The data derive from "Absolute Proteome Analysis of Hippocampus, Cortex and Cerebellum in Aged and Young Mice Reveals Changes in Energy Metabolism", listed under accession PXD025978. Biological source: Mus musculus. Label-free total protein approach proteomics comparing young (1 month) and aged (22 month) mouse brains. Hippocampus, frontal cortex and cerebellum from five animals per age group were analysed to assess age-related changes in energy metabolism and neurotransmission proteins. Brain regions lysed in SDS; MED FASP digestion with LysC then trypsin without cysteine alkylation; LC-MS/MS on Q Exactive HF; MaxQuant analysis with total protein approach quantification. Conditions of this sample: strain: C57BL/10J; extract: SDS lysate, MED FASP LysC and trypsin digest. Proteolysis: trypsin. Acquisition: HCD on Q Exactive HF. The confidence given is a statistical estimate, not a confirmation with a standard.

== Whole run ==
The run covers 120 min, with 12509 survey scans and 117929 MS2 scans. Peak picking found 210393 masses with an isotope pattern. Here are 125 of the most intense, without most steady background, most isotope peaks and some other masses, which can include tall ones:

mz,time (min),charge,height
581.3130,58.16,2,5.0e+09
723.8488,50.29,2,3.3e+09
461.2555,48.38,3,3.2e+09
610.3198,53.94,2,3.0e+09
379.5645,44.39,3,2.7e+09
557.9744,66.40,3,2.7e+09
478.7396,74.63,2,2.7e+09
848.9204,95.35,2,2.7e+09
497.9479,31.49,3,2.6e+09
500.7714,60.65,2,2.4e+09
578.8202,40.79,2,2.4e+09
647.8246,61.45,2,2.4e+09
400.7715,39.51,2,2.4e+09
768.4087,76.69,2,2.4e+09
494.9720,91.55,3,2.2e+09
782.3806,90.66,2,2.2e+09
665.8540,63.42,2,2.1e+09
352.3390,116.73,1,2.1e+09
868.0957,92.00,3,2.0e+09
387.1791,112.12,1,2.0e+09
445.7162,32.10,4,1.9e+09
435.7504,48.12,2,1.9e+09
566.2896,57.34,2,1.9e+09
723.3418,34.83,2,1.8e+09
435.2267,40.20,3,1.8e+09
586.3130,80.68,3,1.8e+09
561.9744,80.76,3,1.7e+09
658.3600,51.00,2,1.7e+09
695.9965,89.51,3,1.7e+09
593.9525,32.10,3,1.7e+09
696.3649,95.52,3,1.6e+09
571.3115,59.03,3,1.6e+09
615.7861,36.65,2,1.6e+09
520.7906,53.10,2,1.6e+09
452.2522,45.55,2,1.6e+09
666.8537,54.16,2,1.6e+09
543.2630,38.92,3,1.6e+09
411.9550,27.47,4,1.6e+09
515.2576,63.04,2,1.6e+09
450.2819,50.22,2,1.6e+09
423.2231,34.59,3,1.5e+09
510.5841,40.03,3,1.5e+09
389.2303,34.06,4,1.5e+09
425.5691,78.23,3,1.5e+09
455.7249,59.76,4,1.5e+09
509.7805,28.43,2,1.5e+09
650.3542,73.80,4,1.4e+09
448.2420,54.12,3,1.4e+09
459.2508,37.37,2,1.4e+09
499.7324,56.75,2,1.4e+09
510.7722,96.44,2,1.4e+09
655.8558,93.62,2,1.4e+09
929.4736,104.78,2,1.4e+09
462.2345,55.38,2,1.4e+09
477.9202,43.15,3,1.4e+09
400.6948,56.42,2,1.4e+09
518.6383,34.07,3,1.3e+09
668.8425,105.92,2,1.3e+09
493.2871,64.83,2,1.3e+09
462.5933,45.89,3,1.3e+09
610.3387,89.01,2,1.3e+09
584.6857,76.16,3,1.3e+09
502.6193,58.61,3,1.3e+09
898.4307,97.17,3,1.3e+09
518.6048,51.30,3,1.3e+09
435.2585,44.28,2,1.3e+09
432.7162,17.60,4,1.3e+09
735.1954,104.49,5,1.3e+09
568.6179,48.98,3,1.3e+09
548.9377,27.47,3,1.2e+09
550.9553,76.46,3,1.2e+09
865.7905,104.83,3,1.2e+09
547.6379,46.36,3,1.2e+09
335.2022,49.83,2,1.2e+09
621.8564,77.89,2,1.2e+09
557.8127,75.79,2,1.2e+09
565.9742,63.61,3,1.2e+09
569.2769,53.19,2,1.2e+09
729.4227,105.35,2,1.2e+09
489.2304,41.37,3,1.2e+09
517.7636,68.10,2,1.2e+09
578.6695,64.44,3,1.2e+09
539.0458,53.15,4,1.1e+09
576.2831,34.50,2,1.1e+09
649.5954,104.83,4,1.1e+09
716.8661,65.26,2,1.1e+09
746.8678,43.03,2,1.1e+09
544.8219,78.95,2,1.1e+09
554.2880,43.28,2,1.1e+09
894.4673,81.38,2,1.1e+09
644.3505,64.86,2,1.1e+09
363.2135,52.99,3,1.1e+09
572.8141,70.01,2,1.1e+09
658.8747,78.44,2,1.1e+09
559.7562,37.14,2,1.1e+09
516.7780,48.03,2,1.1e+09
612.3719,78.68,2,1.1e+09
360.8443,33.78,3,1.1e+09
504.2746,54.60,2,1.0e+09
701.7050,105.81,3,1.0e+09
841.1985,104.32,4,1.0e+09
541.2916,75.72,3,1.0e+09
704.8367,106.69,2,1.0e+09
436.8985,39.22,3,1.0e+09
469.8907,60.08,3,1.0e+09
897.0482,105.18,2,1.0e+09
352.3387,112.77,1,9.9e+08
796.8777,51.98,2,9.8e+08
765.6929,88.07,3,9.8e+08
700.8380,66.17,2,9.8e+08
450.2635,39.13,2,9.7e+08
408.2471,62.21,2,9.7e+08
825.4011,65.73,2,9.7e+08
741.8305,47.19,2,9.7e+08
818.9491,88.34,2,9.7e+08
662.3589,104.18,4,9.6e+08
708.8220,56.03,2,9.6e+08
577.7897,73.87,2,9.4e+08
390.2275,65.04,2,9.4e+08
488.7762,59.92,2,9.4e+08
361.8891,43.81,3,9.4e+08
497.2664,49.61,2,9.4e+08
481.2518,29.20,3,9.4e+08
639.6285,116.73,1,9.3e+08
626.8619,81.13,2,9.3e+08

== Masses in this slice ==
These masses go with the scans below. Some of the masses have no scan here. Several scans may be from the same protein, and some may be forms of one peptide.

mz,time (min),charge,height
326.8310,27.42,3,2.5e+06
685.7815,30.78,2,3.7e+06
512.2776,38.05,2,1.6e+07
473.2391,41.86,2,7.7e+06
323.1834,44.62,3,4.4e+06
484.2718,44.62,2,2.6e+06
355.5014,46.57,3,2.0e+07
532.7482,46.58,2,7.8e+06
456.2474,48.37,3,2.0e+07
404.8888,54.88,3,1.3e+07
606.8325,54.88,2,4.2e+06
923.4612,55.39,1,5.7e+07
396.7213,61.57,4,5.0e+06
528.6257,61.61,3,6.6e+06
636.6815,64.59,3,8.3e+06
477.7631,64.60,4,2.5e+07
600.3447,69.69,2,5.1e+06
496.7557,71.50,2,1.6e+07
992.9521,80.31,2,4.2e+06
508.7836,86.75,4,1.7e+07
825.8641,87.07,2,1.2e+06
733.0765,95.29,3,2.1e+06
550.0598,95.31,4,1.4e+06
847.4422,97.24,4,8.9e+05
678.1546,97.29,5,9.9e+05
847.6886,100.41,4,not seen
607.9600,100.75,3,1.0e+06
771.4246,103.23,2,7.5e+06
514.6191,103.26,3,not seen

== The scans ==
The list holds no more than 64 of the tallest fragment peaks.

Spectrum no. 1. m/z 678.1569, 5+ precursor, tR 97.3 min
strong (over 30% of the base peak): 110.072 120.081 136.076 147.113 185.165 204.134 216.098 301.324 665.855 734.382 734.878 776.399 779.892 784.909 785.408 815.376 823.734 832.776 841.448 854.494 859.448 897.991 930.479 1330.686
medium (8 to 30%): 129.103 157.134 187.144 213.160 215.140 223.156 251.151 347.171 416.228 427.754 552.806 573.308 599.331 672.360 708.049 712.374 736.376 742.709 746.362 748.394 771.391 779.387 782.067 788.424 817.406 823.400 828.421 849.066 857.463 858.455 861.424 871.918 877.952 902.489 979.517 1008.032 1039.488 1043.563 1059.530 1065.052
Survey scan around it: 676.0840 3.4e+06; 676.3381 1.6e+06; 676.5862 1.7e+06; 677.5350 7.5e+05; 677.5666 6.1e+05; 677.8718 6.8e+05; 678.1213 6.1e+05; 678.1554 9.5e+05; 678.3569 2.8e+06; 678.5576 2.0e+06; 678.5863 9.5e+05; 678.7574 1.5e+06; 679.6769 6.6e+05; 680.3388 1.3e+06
Rank 1: LGIHGYAFAITNNGYILTHPELRPLYEEGK [very high, 99%]
Source protein: Voltage-dependent calcium channel subunit alpha-2/delta-3 (Cacna2d3, Q9Z1L5)
Marked peaks:
930.48 b9
841.45 y14++
120.08 imm. F
897.99 y15++
665.86 y11++
136.08 imm. Y
776.40 y13-NH3++
859.45 b8
110.07 imm. H
785.41 y13++ M+1
204.13 y2
784.91 y13++
1330.69 y11
734.88 y12++ M+1
734.38 y12++
147.11 y1
216.10 int(TN)
817.41 y7-H2O
712.37 b7
223.16 int(IH-CO)
1008.03 y17++
215.14 int(IT)
672.36 y17+++
129.10 y1-H2O
552.81 y9++
1043.56 b10
979.52 y16++
748.39 y19+++
251.15 int(IH)
187.14 int(IT-CO)
1065.05 y18++
902.49 a9
782.07 y20+++

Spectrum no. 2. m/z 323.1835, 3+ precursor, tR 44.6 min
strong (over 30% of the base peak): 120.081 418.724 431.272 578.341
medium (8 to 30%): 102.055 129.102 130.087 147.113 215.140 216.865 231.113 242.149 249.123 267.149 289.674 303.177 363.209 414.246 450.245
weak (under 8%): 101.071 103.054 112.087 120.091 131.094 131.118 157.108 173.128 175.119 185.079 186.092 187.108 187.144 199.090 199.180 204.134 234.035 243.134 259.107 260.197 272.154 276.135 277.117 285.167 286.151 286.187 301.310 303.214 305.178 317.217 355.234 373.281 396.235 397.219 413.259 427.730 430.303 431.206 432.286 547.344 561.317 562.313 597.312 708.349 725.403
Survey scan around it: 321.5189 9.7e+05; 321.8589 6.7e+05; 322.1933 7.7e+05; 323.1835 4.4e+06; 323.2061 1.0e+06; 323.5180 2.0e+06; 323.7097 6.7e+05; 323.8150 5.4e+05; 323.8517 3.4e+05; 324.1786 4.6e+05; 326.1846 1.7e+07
Rank 1: LEFFQRK [very high, 99%]
Source protein: Voltage-dependent calcium channel subunit alpha-2/delta-3 (Cacna2d3, Q9Z1L5)
Marked peaks:
120.08 imm. F
578.34 y4
431.27 y3
418.72 y6-H2O++
249.12 int(EF-CO)
289.67 y4++
215.14 a2
363.21 y5++
147.11 y1
129.10 y1-H2O
130.09 y1-NH3
102.06 imm. E
414.25 y3-NH3
303.21 y2
561.32 y4-NH3
427.73 y6++
725.40 y5
259.11 int(EF-H2O)
243.13 b2
413.26 y3-H2O
286.19 y2-NH3
285.17 int(QR)
277.12 int(EF)
101.07 imm. Q
112.09 imm. R-NH3
276.14 int(FQ)

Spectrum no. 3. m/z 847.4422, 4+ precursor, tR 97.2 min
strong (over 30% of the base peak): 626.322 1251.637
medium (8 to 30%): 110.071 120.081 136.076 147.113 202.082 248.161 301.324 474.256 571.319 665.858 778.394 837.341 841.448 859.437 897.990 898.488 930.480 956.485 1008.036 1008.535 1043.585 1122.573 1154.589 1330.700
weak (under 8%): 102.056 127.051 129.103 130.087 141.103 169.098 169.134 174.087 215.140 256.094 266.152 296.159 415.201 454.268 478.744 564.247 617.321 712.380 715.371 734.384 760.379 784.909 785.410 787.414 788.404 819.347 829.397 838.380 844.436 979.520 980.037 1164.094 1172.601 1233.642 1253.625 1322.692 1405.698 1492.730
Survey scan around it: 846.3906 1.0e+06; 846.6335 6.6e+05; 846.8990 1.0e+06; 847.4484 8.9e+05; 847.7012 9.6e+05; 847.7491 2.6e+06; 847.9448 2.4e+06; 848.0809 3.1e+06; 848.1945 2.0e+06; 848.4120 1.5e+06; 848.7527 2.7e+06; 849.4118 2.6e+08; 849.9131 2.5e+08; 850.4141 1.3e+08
Same neutral mass as scan 1, in a different charge state and at about the same time. The peaks in common include that scan's y11, y11++, y12++, y13++, y14++, y15++, y16++ and y17++.
Rank 1: LGIHGYAFAITNNGYILTHPELRPLYEEGK [high, 90%]
Source protein: Voltage-dependent calcium channel subunit alpha-2/delta-3 (Cacna2d3, Q9Z1L5)
Marked peaks:
930.48 b9
898.49 y15++ M+1
120.08 imm. F
136.08 imm. Y
897.99 y15++
841.45 y14++
1008.54 y17++ M+1
1330.70 y11
1008.04 y17++
859.44 b8
1043.59 b10
147.11 y1
110.07 imm. H
665.86 y11++
617.32 y10++
785.41 y13++ M+1
734.38 y12++
1172.60 y20++
784.91 y13++
129.10 y1-H2O
844.44 b16-H2O++
979.52 y16++
715.37 b14++
1164.09 y20-NH3++
1233.64 y10
102.06 imm. E
712.38 b7
130.09 y1-NH3

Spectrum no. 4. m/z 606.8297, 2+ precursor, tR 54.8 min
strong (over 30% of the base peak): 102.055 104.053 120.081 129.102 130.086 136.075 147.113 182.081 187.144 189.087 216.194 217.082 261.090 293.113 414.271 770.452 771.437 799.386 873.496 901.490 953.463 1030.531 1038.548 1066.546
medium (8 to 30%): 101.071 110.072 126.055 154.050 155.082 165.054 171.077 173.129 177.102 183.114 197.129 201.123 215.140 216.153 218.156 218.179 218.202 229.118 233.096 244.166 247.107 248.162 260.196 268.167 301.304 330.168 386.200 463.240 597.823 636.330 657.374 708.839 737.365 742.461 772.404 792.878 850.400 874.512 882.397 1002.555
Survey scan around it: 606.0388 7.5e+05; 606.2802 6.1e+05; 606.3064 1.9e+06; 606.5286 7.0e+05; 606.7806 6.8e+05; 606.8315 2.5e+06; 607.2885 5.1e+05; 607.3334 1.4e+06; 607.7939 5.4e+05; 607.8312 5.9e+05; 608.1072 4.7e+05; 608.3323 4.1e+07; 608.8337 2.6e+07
Rank 1: GFFRQYPGIK [high, 90%]
Source protein: Voltage-dependent calcium channel subunit alpha-2/delta-3 (Cacna2d3, Q9Z1L5)
Marked peaks:
147.11 y1
953.46 b8
129.10 y1-H2O
130.09 y1-NH3
1038.55 a9
136.08 imm. Y
414.27 y4
799.39 b6
120.08 imm. F
1066.55 b9
177.10 a2
260.20 y2
101.07 imm. Q
636.33 b5
597.82 precursor-H2O++
268.17 int(PGI)

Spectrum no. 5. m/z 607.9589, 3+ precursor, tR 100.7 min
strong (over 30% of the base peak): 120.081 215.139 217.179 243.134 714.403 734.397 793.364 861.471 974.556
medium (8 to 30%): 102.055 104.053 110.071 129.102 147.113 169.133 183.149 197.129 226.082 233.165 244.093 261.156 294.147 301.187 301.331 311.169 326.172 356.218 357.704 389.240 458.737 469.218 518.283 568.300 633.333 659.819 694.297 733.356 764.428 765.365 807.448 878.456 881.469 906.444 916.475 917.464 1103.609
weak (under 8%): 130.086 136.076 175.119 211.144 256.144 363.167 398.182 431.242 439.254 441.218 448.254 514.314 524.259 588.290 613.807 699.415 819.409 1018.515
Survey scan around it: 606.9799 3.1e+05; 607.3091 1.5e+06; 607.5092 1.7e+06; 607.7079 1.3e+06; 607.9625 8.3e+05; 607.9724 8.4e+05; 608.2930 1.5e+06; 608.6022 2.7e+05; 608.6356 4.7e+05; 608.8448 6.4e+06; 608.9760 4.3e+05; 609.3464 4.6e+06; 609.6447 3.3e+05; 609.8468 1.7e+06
Rank 1: ENIFNADHFPLWYR [very high, 99%]
Source protein: Voltage-dependent calcium channel subunit alpha-2/delta-3 (Cacna2d3, Q9Z1L5)
Marked peaks:
734.40 y5
120.08 imm. F
733.36 y11++
110.07 imm. H
881.47 y6
659.82 y10++
244.09 b2
102.06 a1
226.08 b2-H2O
1018.52 y7
136.08 imm. Y
524.26 y3
175.12 y1

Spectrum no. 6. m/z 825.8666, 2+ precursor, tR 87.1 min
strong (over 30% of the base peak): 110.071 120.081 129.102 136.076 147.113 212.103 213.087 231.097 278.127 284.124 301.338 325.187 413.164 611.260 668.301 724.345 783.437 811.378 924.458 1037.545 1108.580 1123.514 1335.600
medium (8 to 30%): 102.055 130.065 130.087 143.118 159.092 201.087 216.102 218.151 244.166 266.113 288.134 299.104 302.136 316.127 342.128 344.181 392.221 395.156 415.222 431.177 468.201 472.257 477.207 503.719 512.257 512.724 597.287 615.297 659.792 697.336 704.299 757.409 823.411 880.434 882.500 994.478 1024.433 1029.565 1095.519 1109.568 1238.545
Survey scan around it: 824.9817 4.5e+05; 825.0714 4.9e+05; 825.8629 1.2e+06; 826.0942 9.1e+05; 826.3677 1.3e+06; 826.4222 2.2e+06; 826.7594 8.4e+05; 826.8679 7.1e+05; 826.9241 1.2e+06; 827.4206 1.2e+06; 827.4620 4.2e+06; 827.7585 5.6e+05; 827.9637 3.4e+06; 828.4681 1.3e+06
Rank 1: WEPDENGVIAFDCR [very high, 99%]
Source protein: Voltage-dependent calcium channel subunit alpha-2/delta-3 (Cacna2d3, Q9Z1L5)
Marked peaks:
1123.51 y10
1335.60 y12
724.35 y6
278.13 y2
668.30 y12++
611.26 y5
120.08 imm. F
994.48 y9
316.13 b2
342.13 int(EPD)
880.43 y8
159.09 imm. W
288.13 a2
1238.55 y11
823.41 y7
102.06 imm. E
659.79 y12-NH3++

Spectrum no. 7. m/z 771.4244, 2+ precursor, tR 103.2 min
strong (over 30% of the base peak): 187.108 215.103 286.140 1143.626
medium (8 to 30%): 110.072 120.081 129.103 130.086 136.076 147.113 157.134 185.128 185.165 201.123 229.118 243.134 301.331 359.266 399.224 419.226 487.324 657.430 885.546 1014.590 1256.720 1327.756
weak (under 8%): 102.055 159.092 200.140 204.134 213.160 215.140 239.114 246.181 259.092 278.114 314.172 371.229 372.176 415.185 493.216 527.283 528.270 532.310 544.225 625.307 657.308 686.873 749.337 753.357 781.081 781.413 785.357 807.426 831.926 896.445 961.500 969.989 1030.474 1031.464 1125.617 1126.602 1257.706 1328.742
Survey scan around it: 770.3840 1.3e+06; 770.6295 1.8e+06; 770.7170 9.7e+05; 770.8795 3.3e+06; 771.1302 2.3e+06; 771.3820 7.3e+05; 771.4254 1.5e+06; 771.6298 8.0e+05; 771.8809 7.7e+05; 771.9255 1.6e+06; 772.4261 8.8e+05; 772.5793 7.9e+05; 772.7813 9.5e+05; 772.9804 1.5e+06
Rank 1: DVAIEEIDGLQLVK [very high, 99%]
Source protein: Voltage-dependent calcium channel subunit alpha-2/delta-3 (Cacna2d3, Q9Z1L5)
Marked peaks:
286.14 b3
215.10 b2
1143.63 y10
187.11 a2
147.11 y1
201.12 int(ID-CO)
1014.59 y9
885.55 y8
157.13 int(AI-CO)
657.43 y6
185.13 int(AI)
487.32 y4
399.22 b4
130.09 y1-NH3
129.10 y1-H2O
185.17 int(LV-CO)
1256.72 y11
359.27 y3
243.13 int(IE)
229.12 int(ID)
1327.76 y12
246.18 y2
1125.62 y10-H2O
657.31 b6
528.27 b5
372.18 int(IEE)
102.06 imm. E
259.09 int(EE)
215.14 int(IE-CO)
314.17 int(AIE)
1126.60 y10-NH3
415.19 int(EIDG)
213.16 int(LV)
371.23 a4

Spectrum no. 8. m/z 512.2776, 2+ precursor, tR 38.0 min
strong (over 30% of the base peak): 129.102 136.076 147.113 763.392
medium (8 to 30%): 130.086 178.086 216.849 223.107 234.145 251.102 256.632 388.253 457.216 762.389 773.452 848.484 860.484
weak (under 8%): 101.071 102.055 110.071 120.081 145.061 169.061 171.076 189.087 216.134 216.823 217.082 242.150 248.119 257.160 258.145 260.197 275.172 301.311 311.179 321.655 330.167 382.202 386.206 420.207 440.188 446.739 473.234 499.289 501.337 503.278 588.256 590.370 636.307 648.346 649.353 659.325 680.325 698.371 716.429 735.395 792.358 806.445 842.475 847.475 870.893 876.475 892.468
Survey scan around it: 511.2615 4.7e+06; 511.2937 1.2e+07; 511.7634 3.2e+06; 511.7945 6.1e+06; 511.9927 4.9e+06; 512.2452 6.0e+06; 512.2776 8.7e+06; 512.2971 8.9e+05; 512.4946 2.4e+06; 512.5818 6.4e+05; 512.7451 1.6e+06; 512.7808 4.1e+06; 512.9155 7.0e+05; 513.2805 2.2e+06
Rank 1: YSGSQLLQK [very high, 99%]
Source protein: Voltage-dependent calcium channel subunit alpha-2/delta-3 (Cacna2d3, Q9Z1L5)
Marked peaks:
136.08 imm. Y
147.11 y1
129.10 y1-H2O
223.11 a2
860.48 y8
773.45 y7
130.09 y1-NH3
388.25 y3
251.10 b2
275.17 y2
258.15 y2-NH3
386.21 int(GSQL)
716.43 y6
101.07 imm. Q
145.06 int(SG)
501.34 y4
242.15 int(QL)
257.16 y2-H2O
842.48 y8-H2O

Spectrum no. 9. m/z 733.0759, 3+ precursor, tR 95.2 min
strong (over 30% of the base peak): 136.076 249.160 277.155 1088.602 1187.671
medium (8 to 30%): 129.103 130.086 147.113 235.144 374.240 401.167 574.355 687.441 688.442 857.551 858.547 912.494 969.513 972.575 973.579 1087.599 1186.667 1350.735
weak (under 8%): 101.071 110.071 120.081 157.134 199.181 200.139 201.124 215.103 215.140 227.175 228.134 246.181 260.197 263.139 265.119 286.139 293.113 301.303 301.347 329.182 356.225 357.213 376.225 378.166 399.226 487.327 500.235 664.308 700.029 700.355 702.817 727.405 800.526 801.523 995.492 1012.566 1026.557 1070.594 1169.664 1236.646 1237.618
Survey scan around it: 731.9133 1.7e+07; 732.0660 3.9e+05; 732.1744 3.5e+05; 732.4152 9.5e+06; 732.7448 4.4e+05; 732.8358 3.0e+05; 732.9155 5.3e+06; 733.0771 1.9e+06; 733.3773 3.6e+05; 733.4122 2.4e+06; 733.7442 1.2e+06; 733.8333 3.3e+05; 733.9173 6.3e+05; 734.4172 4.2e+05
Rank 1: VRIFTYLIGREAAFADNLK [low, 60%]
Source protein: Voltage-dependent calcium channel subunit alpha-2/delta-3 (Cacna2d3, Q9Z1L5), if the peptide is right
Marked peaks:
136.08 imm. Y
147.11 y1
912.49 b16++
969.51 b17++
129.10 y1-H2O
374.24 y3
130.09 y1-NH3
357.21 y3-NH3
120.08 b2-NH3++
260.20 y2
727.41 precursor-NH3+++

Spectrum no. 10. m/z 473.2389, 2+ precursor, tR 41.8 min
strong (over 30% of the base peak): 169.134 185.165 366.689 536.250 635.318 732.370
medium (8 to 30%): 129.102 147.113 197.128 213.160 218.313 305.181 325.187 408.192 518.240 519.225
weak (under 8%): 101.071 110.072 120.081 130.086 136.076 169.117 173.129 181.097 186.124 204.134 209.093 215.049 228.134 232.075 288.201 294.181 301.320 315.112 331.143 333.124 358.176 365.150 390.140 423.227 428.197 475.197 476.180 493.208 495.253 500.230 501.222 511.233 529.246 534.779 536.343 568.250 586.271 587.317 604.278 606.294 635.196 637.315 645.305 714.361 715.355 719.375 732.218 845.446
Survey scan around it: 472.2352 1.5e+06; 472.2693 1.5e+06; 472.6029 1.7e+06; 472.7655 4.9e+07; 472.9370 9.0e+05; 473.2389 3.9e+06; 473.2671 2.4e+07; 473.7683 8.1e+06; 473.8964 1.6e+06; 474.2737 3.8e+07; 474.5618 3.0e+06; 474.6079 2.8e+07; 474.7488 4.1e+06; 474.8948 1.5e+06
Rank 1: EPLLQCDK [high, 90%]
Source protein: Voltage-dependent calcium channel subunit alpha-2/delta-3 (Cacna2d3, Q9Z1L5)
Marked peaks:
129.10 y1-H2O
147.11 y1
130.09 y1-NH3
101.07 imm. Q
606.29 y5
365.15 y3
476.18 y4-NH3
493.21 y4
209.09 b2-H2O
719.38 y6
475.20 y4-H2O

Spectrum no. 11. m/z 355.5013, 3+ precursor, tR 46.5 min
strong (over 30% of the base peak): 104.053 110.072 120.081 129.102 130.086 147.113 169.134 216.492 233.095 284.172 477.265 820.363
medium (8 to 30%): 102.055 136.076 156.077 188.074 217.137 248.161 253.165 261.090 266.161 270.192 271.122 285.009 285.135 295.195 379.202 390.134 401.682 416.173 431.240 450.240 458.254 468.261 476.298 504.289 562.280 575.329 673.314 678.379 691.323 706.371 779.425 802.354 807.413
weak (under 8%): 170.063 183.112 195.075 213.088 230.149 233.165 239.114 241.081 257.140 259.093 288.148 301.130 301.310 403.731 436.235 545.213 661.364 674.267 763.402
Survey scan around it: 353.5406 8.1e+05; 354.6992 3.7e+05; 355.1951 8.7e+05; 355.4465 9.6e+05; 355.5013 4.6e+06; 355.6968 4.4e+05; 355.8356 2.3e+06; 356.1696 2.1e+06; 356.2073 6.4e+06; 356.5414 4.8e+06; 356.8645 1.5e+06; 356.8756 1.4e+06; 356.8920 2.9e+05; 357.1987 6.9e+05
Rank 1: IMEEMFHK [very high, 99%]
Source protein: Voltage-dependent calcium channel subunit alpha-2/delta-3 (Cacna2d3, Q9Z1L5)
Marked peaks:
104.05 imm. M
110.07 imm. H
147.11 y1
284.17 y2
129.10 y1-H2O
130.09 y1-NH3
120.08 imm. F
820.36 y6
691.32 y5
266.16 y2-H2O
431.24 y3
217.14 a2
401.68 y6-H2O++
102.06 imm. E
562.28 y4
673.31 y5-H2O
802.35 y6-H2O
390.13 int(MEE)
416.17 int(MFH)

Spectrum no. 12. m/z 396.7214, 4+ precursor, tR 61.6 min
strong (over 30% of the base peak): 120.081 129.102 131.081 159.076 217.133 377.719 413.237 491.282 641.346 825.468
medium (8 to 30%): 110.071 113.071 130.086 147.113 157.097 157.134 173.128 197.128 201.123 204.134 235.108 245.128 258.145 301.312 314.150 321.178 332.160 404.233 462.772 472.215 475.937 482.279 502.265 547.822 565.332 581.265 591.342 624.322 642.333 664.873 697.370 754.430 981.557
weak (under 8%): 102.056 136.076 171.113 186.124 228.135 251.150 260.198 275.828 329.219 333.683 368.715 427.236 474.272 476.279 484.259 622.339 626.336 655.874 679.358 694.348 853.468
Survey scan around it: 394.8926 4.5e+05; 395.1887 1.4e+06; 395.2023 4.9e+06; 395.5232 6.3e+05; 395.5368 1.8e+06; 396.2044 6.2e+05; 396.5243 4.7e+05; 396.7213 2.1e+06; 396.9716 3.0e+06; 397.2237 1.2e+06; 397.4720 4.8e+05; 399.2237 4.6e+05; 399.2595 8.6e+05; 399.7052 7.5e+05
Rank 1: GTPFSLGVALSRGHGK [very high, 99%]
Source protein: Voltage-dependent calcium channel subunit alpha-2/delta-3 (Cacna2d3, Q9Z1L5)
Marked peaks:
413.24 y8++
217.13 int(PF-CO)
129.10 y1-H2O
131.08 a2
159.08 b2
491.28 y10++
825.47 y8
377.72 y7++
120.08 imm. F
641.35 y6
147.11 y1
173.13 int(SL-CO)
204.13 y2
245.13 int(PF)
591.34 y12++
201.12 int(SL)
332.16 int(PFS)
321.18 y6++
404.23 y8-H2O++
754.43 y7
981.56 y10
664.87 y13++
258.15 int(SLG)
547.82 y11++
130.09 y1-NH3
462.77 y9++
314.15 int(PFS-H2O)
502.27 int(PFSLG)
472.22 b5-H2O
157.10 int(GV)
110.07 imm. H
482.28 y10-H2O++
235.11 int(FS)
624.32 y6-NH3
475.94 y14+++
368.72 y7-H2O++
186.12 y2-H2O
622.34 b13++
228.14 a3
275.83 y8+++
171.11 int(LG)
655.87 y13-H2O++

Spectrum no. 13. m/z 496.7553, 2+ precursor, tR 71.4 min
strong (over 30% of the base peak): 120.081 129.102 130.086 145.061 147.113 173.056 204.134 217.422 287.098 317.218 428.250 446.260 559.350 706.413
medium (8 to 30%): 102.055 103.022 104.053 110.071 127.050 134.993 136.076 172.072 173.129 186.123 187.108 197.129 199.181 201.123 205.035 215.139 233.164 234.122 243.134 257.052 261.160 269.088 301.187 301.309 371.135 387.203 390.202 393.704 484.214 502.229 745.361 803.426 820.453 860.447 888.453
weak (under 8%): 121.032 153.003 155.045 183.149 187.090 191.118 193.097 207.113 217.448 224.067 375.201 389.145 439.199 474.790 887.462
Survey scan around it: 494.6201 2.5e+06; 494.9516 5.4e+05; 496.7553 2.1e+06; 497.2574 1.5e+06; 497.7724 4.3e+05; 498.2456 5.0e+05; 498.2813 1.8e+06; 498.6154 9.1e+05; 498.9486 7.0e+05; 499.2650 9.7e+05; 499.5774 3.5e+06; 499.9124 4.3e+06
Rank 1: DGNFLELGK [very high, 99%]
Source protein: Voltage-dependent calcium channel subunit alpha-2/delta-3 (Cacna2d3, Q9Z1L5)
Marked peaks:
204.13 y2
317.22 y3
446.26 y4
120.08 imm. F
559.35 y5
129.10 y1-H2O
706.41 y6
147.11 y1
287.10 b3
428.25 y4-H2O
173.06 b2
145.06 a2
130.09 y1-NH3
186.12 y2-H2O
243.13 int(LE)
269.09 b3-H2O
172.07 int(GN)
261.16 int(FL)
187.11 y2-NH3
803.43 y7-NH3
215.14 int(LE-CO)
390.20 int(FLE)
233.16 int(FL-CO)
102.06 imm. E
860.45 y8-NH3
820.45 y7
155.05 b2-H2O
375.20 int(NFL)

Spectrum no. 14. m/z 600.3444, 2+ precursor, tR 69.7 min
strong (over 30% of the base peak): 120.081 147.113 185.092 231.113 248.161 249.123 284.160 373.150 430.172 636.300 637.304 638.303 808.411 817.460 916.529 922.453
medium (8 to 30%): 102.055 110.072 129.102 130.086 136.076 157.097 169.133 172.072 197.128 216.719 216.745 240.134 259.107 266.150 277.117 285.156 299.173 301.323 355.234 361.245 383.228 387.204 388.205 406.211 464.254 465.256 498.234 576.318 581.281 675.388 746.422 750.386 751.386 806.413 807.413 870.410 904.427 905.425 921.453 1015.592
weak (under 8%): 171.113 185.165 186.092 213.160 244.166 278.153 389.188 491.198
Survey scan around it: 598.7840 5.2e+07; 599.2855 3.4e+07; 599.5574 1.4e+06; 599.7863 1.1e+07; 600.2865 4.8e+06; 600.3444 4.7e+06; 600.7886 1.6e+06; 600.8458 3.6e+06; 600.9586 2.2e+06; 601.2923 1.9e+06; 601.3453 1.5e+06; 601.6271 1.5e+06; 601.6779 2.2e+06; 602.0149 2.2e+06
Rank 1: SPVVAAVGIQMK [very high, 99%]
Source protein: Voltage-dependent calcium channel subunit alpha-2/delta-3 (Cacna2d3, Q9Z1L5)
Marked peaks:
284.16 b3
817.46 y8
185.09 b2
147.11 y1
916.53 y9
157.10 a2
746.42 y7
129.10 y1-H2O
576.32 y5
299.17 int(GIQ)
675.39 y6
130.09 y1-NH3
383.23 b4
1015.59 y10
406.21 y3
266.15 b3-H2O
355.23 a4
389.19 y3-NH3
278.15 y2

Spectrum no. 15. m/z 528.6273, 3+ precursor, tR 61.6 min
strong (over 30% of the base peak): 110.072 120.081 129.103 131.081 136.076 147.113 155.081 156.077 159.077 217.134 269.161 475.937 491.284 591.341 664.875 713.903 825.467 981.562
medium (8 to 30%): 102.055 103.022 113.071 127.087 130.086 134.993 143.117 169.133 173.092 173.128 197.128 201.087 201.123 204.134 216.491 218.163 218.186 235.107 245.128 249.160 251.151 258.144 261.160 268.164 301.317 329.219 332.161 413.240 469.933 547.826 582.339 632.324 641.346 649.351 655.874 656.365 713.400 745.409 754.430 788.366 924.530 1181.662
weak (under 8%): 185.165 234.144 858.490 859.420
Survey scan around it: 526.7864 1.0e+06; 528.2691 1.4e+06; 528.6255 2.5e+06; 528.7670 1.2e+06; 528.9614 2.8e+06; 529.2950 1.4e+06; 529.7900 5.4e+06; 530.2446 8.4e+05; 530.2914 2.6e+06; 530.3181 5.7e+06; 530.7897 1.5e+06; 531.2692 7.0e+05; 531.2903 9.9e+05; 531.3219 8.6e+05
Same neutral mass as scan 12, in a different charge state and at about the same time. The peaks in common include scan 12's y8, y8++, y10, y10++, y11++, y12++, y13++ and y14+++.
Rank 1: GTPFSLGVALSRGHGK [very high, 99%]
Source protein: Voltage-dependent calcium channel subunit alpha-2/delta-3 (Cacna2d3, Q9Z1L5)
Marked peaks:
591.34 y12++
217.13 int(PF-CO)
664.88 y13++
475.94 y14+++
129.10 y1-H2O
147.11 y1
131.08 a2
825.47 y8
491.28 y10++
713.90 y14++ M+1
120.08 imm. F
110.07 imm. H
981.56 y10
159.08 b2
713.40 y14++
245.13 int(PF)
130.09 y1-NH3
173.13 int(SL-CO)
204.13 y2
332.16 int(PFS)
547.83 y11++
754.43 y7
641.35 y6
582.34 y12-H2O++
258.14 int(SLG)
201.12 int(SL)
655.87 y13-H2O++
656.37 y13-NH3++
413.24 y8++
235.11 int(FS)
924.53 y9
1181.66 y12

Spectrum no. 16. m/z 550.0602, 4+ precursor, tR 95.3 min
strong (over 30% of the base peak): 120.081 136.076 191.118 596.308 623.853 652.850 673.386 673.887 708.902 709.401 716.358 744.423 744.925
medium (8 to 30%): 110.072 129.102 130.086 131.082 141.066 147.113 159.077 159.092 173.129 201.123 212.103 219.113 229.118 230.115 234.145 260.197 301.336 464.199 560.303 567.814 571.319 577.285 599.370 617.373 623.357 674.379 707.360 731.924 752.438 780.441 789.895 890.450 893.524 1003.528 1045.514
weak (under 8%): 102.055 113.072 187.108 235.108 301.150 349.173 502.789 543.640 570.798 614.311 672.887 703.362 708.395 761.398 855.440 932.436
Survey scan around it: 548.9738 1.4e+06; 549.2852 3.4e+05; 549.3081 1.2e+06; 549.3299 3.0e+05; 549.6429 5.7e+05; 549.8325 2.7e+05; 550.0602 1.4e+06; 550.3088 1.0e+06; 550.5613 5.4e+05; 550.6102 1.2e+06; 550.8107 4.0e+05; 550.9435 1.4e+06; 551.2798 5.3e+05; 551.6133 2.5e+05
Rank 1: VRIFTYLIGREAAFADNLK [high, 90%]
Source protein: Voltage-dependent calcium channel subunit alpha-2/delta-3 (Cacna2d3, Q9Z1L5)
Marked peaks:
120.08 b2-NH3++
709.40 y13++
652.85 y12++
136.08 imm. Y
596.31 y11++
780.44 b6
147.11 y1
129.10 y1-H2O
617.37 b5
130.09 y1-NH3
599.37 b5-H2O
560.30 y5
260.20 y2
893.52 b7
102.06 imm. E

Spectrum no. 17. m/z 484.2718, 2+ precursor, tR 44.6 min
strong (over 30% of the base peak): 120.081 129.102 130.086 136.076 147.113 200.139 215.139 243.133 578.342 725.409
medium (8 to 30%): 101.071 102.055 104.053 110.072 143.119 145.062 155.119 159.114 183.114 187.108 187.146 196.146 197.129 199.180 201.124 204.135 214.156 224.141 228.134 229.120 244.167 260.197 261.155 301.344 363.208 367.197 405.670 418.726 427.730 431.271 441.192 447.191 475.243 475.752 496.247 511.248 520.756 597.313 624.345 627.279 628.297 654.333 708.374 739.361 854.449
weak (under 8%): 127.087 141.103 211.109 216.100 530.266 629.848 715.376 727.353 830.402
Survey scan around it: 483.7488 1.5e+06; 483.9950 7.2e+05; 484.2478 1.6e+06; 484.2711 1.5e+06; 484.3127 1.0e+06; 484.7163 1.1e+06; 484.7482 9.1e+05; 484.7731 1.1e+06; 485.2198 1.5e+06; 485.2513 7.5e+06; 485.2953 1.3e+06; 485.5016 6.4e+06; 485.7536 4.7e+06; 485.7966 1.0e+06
The same neutral mass as scan 2, at another charge and at about the same time. Recurring here: scan 2's b2, y1, y3, y4, y5, y5++ and y6++.
Rank 1: LEFFQRK [very high, 98%]
Source protein: Voltage-dependent calcium channel subunit alpha-2/delta-3 (Cacna2d3, Q9Z1L5)
Marked peaks:
147.11 y1
725.41 y5
129.10 y1-H2O
215.14 a2
120.08 imm. F
130.09 y1-NH3
243.13 b2
578.34 y4
854.45 y6
363.21 y5++
102.06 imm. E
418.73 y6-H2O++
431.27 y3
427.73 y6++
708.37 y5-NH3
101.07 imm. Q
475.75 precursor-NH3++

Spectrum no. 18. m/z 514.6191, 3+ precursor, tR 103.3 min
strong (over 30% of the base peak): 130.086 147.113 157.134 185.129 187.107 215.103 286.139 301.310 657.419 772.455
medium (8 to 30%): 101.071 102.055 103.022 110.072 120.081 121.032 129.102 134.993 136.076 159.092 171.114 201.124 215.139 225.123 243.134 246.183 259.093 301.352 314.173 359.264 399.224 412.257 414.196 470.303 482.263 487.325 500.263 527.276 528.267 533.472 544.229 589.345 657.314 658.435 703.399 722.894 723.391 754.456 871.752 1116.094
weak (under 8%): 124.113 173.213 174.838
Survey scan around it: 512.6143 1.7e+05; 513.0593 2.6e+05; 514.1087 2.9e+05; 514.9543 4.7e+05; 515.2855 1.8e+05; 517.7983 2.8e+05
Same neutral mass as scan 7, in a different charge state and at about the same time. The peaks in common include scan 7's b3, b4, b5, b6, y1, y2, y3 and y4.
Rank 1: DVAIEEIDGLQLVK [very high, 99%]
Source protein: Voltage-dependent calcium channel subunit alpha-2/delta-3 (Cacna2d3, Q9Z1L5)
Marked peaks:
187.11 a2
286.14 b3
772.46 y7
147.11 y1
215.10 b2
130.09 y1-NH3
157.13 int(AI-CO)
185.13 int(AI)
129.10 y1-H2O
102.06 imm. E
487.33 y4
359.26 y3
246.18 y2
657.31 b6
470.30 y4-NH3
412.26 int(GLQL)
215.14 int(IE-CO)
754.46 y7-H2O
171.11 int(VA)
528.27 b5
243.13 int(IE)
414.20 int(DGLQ)
399.22 b4
259.09 int(EE)
225.12 int(IE-H2O)
314.17 int(AIE)
101.07 imm. Q

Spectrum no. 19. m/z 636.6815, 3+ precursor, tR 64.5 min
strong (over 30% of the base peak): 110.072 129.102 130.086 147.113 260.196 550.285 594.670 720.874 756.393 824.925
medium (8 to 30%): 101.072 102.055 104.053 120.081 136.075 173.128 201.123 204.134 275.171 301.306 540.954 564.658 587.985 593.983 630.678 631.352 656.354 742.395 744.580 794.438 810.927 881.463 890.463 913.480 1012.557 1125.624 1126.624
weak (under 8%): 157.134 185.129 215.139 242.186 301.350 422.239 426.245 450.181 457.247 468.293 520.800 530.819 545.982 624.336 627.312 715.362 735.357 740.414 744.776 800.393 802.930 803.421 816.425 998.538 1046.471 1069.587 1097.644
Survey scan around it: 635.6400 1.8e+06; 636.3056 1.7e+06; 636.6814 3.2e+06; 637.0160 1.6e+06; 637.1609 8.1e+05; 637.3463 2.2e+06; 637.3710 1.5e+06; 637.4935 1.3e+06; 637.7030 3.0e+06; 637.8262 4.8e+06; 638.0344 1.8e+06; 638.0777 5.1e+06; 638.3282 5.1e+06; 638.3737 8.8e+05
Rank 1: SEAVRRLVEAAEEAHLK [high, 90%]
Source protein: Voltage-dependent calcium channel subunit alpha-2/delta-3 (Cacna2d3, Q9Z1L5)
Marked peaks:
756.39 b14++
110.07 imm. H
147.11 y1
824.93 b15++
129.10 y1-H2O
720.87 b13++
260.20 y2
130.09 y1-NH3
630.68 precursor-H2O+++
102.06 imm. E
881.46 b16++
656.35 b12++
564.66 y15+++
468.29 y4
520.80 b9++
242.19 y2-H2O

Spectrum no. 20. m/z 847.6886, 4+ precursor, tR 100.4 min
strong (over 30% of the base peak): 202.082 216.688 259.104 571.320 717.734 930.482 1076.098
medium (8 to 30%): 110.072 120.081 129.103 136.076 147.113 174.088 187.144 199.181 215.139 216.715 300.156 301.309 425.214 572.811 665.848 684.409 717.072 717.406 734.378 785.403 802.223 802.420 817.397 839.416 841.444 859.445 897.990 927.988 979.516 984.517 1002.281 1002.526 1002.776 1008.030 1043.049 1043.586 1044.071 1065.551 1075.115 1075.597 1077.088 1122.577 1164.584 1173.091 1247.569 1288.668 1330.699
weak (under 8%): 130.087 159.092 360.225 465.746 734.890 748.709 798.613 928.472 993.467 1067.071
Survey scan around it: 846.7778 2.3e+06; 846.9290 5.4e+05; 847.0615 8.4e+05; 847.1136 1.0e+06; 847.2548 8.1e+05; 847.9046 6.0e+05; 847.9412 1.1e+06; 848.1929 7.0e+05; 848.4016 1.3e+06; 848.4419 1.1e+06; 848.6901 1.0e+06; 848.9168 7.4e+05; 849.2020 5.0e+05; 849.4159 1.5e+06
Compared with scan 1, the neutral mass is about 0.98 Da heavier. Recurring here: that scan's y1, y11, y11++, y12++, y14++, y15++, y16++ and y17++. Moved by the same mass, divided by the ion's charge: scan 1's y18++ to 1065.55, y19+++ to 748.71.
Rank 1: LGIHGYAFAITNN[+0.9840]GYILTHPELRPLYEEGK [high, 85%]
Source protein: Voltage-dependent calcium channel subunit alpha-2/delta-3 (Cacna2d3, Q9Z1L5)
Marked peaks:
930.48 b9
1043.59 b10
841.44 y14++
120.08 imm. F
1330.70 y11
1065.55 y18++
1008.03 y17++
1122.58 y19++
147.11 y1
110.07 imm. H
897.99 y15++
136.08 imm. Y
129.10 y1-H2O
1173.09 y20++
859.45 b8
1164.58 y20-NH3++
979.52 y16++
817.40 y7-H2O
572.81 b11++
665.85 y11++
734.38 y12++
465.75 b9++
748.71 y19+++
130.09 y1-NH3

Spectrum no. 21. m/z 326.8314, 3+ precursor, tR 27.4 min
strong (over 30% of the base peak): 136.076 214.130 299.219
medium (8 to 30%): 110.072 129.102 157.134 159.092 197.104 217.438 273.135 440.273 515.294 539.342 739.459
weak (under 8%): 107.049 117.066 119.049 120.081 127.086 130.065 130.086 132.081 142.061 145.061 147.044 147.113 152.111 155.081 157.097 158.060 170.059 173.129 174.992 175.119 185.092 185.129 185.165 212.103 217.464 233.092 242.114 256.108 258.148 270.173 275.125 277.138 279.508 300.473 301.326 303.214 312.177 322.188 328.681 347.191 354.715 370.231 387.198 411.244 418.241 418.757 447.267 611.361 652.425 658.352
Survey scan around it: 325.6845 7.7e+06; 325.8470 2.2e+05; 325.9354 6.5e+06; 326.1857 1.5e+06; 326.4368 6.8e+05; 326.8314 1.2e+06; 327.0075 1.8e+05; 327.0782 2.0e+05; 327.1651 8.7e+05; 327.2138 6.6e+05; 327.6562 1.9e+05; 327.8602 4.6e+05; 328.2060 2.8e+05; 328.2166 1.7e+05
Rank 1: YNWPDRK [very high, 98%]
Source protein: Voltage-dependent calcium channel subunit alpha-2/delta-3 (Cacna2d3, Q9Z1L5) (or a close relative)
Marked peaks:
136.08 imm. Y
515.29 y4
159.09 imm. W
129.10 y1-H2O
147.11 y1
303.21 y2
258.15 y4++
130.09 y1-NH3
152.11 y2++
418.24 y3

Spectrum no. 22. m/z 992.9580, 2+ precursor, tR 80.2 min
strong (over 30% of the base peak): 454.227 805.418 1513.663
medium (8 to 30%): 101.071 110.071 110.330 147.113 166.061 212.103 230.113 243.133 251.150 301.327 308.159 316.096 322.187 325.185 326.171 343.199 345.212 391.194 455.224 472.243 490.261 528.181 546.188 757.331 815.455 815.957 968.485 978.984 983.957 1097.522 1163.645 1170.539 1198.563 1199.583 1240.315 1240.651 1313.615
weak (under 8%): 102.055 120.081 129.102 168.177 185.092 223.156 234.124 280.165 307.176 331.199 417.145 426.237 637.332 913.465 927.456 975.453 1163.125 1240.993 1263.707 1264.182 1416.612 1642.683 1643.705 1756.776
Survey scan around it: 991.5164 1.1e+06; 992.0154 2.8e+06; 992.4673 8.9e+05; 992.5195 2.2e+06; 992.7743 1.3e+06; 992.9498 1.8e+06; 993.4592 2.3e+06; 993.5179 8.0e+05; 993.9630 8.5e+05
Rank 1: QTLEPCDTEYPAFVSER [high, 90%]
Source protein: Voltage-dependent calcium channel subunit alpha-2/delta-3 (Cacna2d3, Q9Z1L5)
Marked peaks:
1513.66 y13
805.42 y7
454.23 b4-H2O
230.11 b2
968.49 y8
983.96 precursor-H2O++
212.10 b2-H2O
325.19 b3-H2O
1198.56 y10
243.13 int(LE)
472.24 b4
1097.52 y9
343.20 b3
391.19 y3
757.33 y13++
101.07 a1
316.10 int(PCD)
546.19 int(PCDTE)
490.26 y4
326.17 b3-NH3
1313.62 y11
417.15 int(PCDT)
120.08 imm. F
637.33 y5
102.06 imm. E
1416.61 y12
1642.68 y14

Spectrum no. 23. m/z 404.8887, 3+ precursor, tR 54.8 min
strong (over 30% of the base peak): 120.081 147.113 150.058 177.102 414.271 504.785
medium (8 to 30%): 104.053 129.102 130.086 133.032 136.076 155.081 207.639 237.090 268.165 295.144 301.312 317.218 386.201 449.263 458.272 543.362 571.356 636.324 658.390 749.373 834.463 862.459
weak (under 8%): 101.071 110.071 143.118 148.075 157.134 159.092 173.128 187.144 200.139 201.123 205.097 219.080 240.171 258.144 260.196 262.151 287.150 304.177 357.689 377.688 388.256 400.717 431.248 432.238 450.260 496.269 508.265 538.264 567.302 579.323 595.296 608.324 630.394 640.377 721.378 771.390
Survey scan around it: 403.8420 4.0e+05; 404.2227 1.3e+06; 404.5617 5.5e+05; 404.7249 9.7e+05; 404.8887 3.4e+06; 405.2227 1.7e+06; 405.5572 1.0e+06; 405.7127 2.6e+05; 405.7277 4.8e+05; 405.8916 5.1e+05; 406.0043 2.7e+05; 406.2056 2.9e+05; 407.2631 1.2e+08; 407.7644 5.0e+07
The same neutral mass as scan 4, at another charge and at about the same time. Recurring here: scan 4's b5, y1, y2 and y4.
Rank 1: GFFRQYPGIK [very high, 99%]
Source protein: Voltage-dependent calcium channel subunit alpha-2/delta-3 (Cacna2d3, Q9Z1L5)
Marked peaks:
120.08 imm. F
177.10 a2
504.79 y8++
147.11 y1
414.27 y4
129.10 y1-H2O
136.08 imm. Y
130.09 y1-NH3
155.08 int(PG)
295.14 int(FF)
317.22 y3
636.32 b5
268.17 int(PGI)
207.64 y4++
508.27 b4
205.10 b2
260.20 y2
432.24 int(FRQ)
595.30 int(FRQY)
304.18 int(FR)
431.25 y7++
496.27 y8-NH3++
101.07 imm. Q

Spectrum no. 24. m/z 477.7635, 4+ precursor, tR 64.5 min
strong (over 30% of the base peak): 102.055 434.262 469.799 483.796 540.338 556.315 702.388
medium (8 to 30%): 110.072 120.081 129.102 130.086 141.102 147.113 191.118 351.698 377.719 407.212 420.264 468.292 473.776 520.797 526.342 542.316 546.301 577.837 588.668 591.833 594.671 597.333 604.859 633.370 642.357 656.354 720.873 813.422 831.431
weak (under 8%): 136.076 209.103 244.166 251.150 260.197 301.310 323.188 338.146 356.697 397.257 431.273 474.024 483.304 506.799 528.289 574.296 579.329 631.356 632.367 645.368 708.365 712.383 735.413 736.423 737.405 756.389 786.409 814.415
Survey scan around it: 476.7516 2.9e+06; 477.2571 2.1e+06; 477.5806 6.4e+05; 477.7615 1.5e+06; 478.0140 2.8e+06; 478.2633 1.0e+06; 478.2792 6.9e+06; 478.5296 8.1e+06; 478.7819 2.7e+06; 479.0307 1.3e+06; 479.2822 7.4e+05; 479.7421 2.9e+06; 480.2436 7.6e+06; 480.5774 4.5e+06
Same neutral mass as scan 19, in a different charge state and at about the same time. Shared peaks include scan 19's b9++, b12++, b13++, b14++, y1, y2 and y4.
Rank 1: SEAVRRLVEAAEEAHLK [very high, 99%]
Source protein: Voltage-dependent calcium channel subunit alpha-2/delta-3 (Cacna2d3, Q9Z1L5)
Marked peaks:
102.06 imm. E
556.32 b10++
520.80 b9++
591.83 b11++
656.35 b12++
129.10 y1-H2O
147.11 y1
110.07 imm. H
130.09 y1-NH3
597.33 y5
720.87 b13++
468.29 y4
260.20 y2
756.39 b14++
579.33 y5-H2O
708.37 y6-H2O
397.26 y3
338.15 int(EAH)

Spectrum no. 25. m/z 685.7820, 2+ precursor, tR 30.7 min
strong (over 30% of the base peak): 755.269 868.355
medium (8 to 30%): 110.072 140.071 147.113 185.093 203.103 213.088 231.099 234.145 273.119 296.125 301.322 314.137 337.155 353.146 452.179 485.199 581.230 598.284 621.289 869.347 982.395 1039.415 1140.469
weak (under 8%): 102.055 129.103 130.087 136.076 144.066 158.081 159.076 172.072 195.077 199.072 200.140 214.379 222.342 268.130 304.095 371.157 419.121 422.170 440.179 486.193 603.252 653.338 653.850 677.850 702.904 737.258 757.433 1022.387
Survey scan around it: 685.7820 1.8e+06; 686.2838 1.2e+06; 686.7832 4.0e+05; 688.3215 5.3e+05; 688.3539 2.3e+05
Rank 1: ETTGNIACEDCSK [very high, 99%]
Source protein: Voltage-dependent calcium channel subunit alpha-2/delta-3 (Cacna2d3, Q9Z1L5)
Marked peaks:
755.27 y7
868.36 y8
273.12 int(TGN)
1039.42 y10
1140.47 y11
337.16 y3
203.10 a2
452.18 y4
598.28 b6-H2O
213.09 b2-H2O
982.40 y9
234.15 y2
485.20 b5-H2O
147.11 y1
231.10 b2
581.23 y5
314.14 b3-H2O
737.26 y7-H2O
371.16 b4-H2O
129.10 y1-H2O
159.08 int(TG)
130.09 y1-NH3
102.06 a1
419.12 int(ACED)
1022.39 y10-NH3
172.07 int(GN)
304.10 int(ACE)

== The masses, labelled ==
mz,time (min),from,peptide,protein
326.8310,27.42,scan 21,YNWPDRK,Cacna2d3 (or a close relative)
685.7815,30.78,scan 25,ETTGNIACEDCSK,Cacna2d3
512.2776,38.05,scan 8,YSGSQLLQK,Cacna2d3
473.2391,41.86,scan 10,EPLLQCDK,Cacna2d3
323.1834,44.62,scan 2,LEFFQRK,Cacna2d3
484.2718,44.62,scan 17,LEFFQRK,Cacna2d3
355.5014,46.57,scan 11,IMEEMFHK,Cacna2d3
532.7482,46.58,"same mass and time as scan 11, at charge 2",IMEEMFHK,Cacna2d3
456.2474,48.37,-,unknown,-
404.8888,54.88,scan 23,GFFRQYPGIK,Cacna2d3
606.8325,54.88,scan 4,GFFRQYPGIK,Cacna2d3
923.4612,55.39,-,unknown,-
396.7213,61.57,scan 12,GTPFSLGVALSRGHGK,Cacna2d3
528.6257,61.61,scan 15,GTPFSLGVALSRGHGK,Cacna2d3
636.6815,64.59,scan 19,SEAVRRLVEAAEEAHLK,Cacna2d3
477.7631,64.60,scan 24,SEAVRRLVEAAEEAHLK,Cacna2d3
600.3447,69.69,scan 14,SPVVAAVGIQMK,Cacna2d3
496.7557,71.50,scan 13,DGNFLELGK,Cacna2d3
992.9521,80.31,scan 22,QTLEPCDTEYPAFVSER,Cacna2d3
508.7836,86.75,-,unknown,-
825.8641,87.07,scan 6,WEPDENGVIAFDCR,Cacna2d3
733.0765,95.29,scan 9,VRIFTYLIGREAAFADNLK (uncertain),"Cacna2d3, if the peptide is right"
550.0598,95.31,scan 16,VRIFTYLIGREAAFADNLK,Cacna2d3
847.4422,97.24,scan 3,LGIHGYAFAITNNGYILTHPELRPLYEEGK,Cacna2d3
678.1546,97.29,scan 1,LGIHGYAFAITNNGYILTHPELRPLYEEGK,Cacna2d3
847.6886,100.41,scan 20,LGIHGYAFAITNN[+0.9840]GYILTHPELRPLYEEGK,Cacna2d3
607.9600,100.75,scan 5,ENIFNADHFPLWYR,Cacna2d3
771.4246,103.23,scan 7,DVAIEEIDGLQLVK,Cacna2d3
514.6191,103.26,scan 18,DVAIEEIDGLQLVK,Cacna2d3

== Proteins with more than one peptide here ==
- Scans 1, 2, 3, 4, 5, 6, 7, 8, 10, 11, 12, 13, 14, 15, 16, 17, 18, 19, 20, 21, 22, 23, 24 and 25: 17 peptides of Voltage-dependent calcium channel subunit alpha-2/delta-3 (Cacna2d3, Q9Z1L5). These scans cover residues 60-68, 76-89, 94-101, 103-119, 142-150, 219-242, 383-408, 518-547, 611-626, 681-688, 758-771, 812-830, 964-980 and 984-996 of its 1091 residues. 1 of the peptides could also come from a close relative. Scan 9 may belong here too.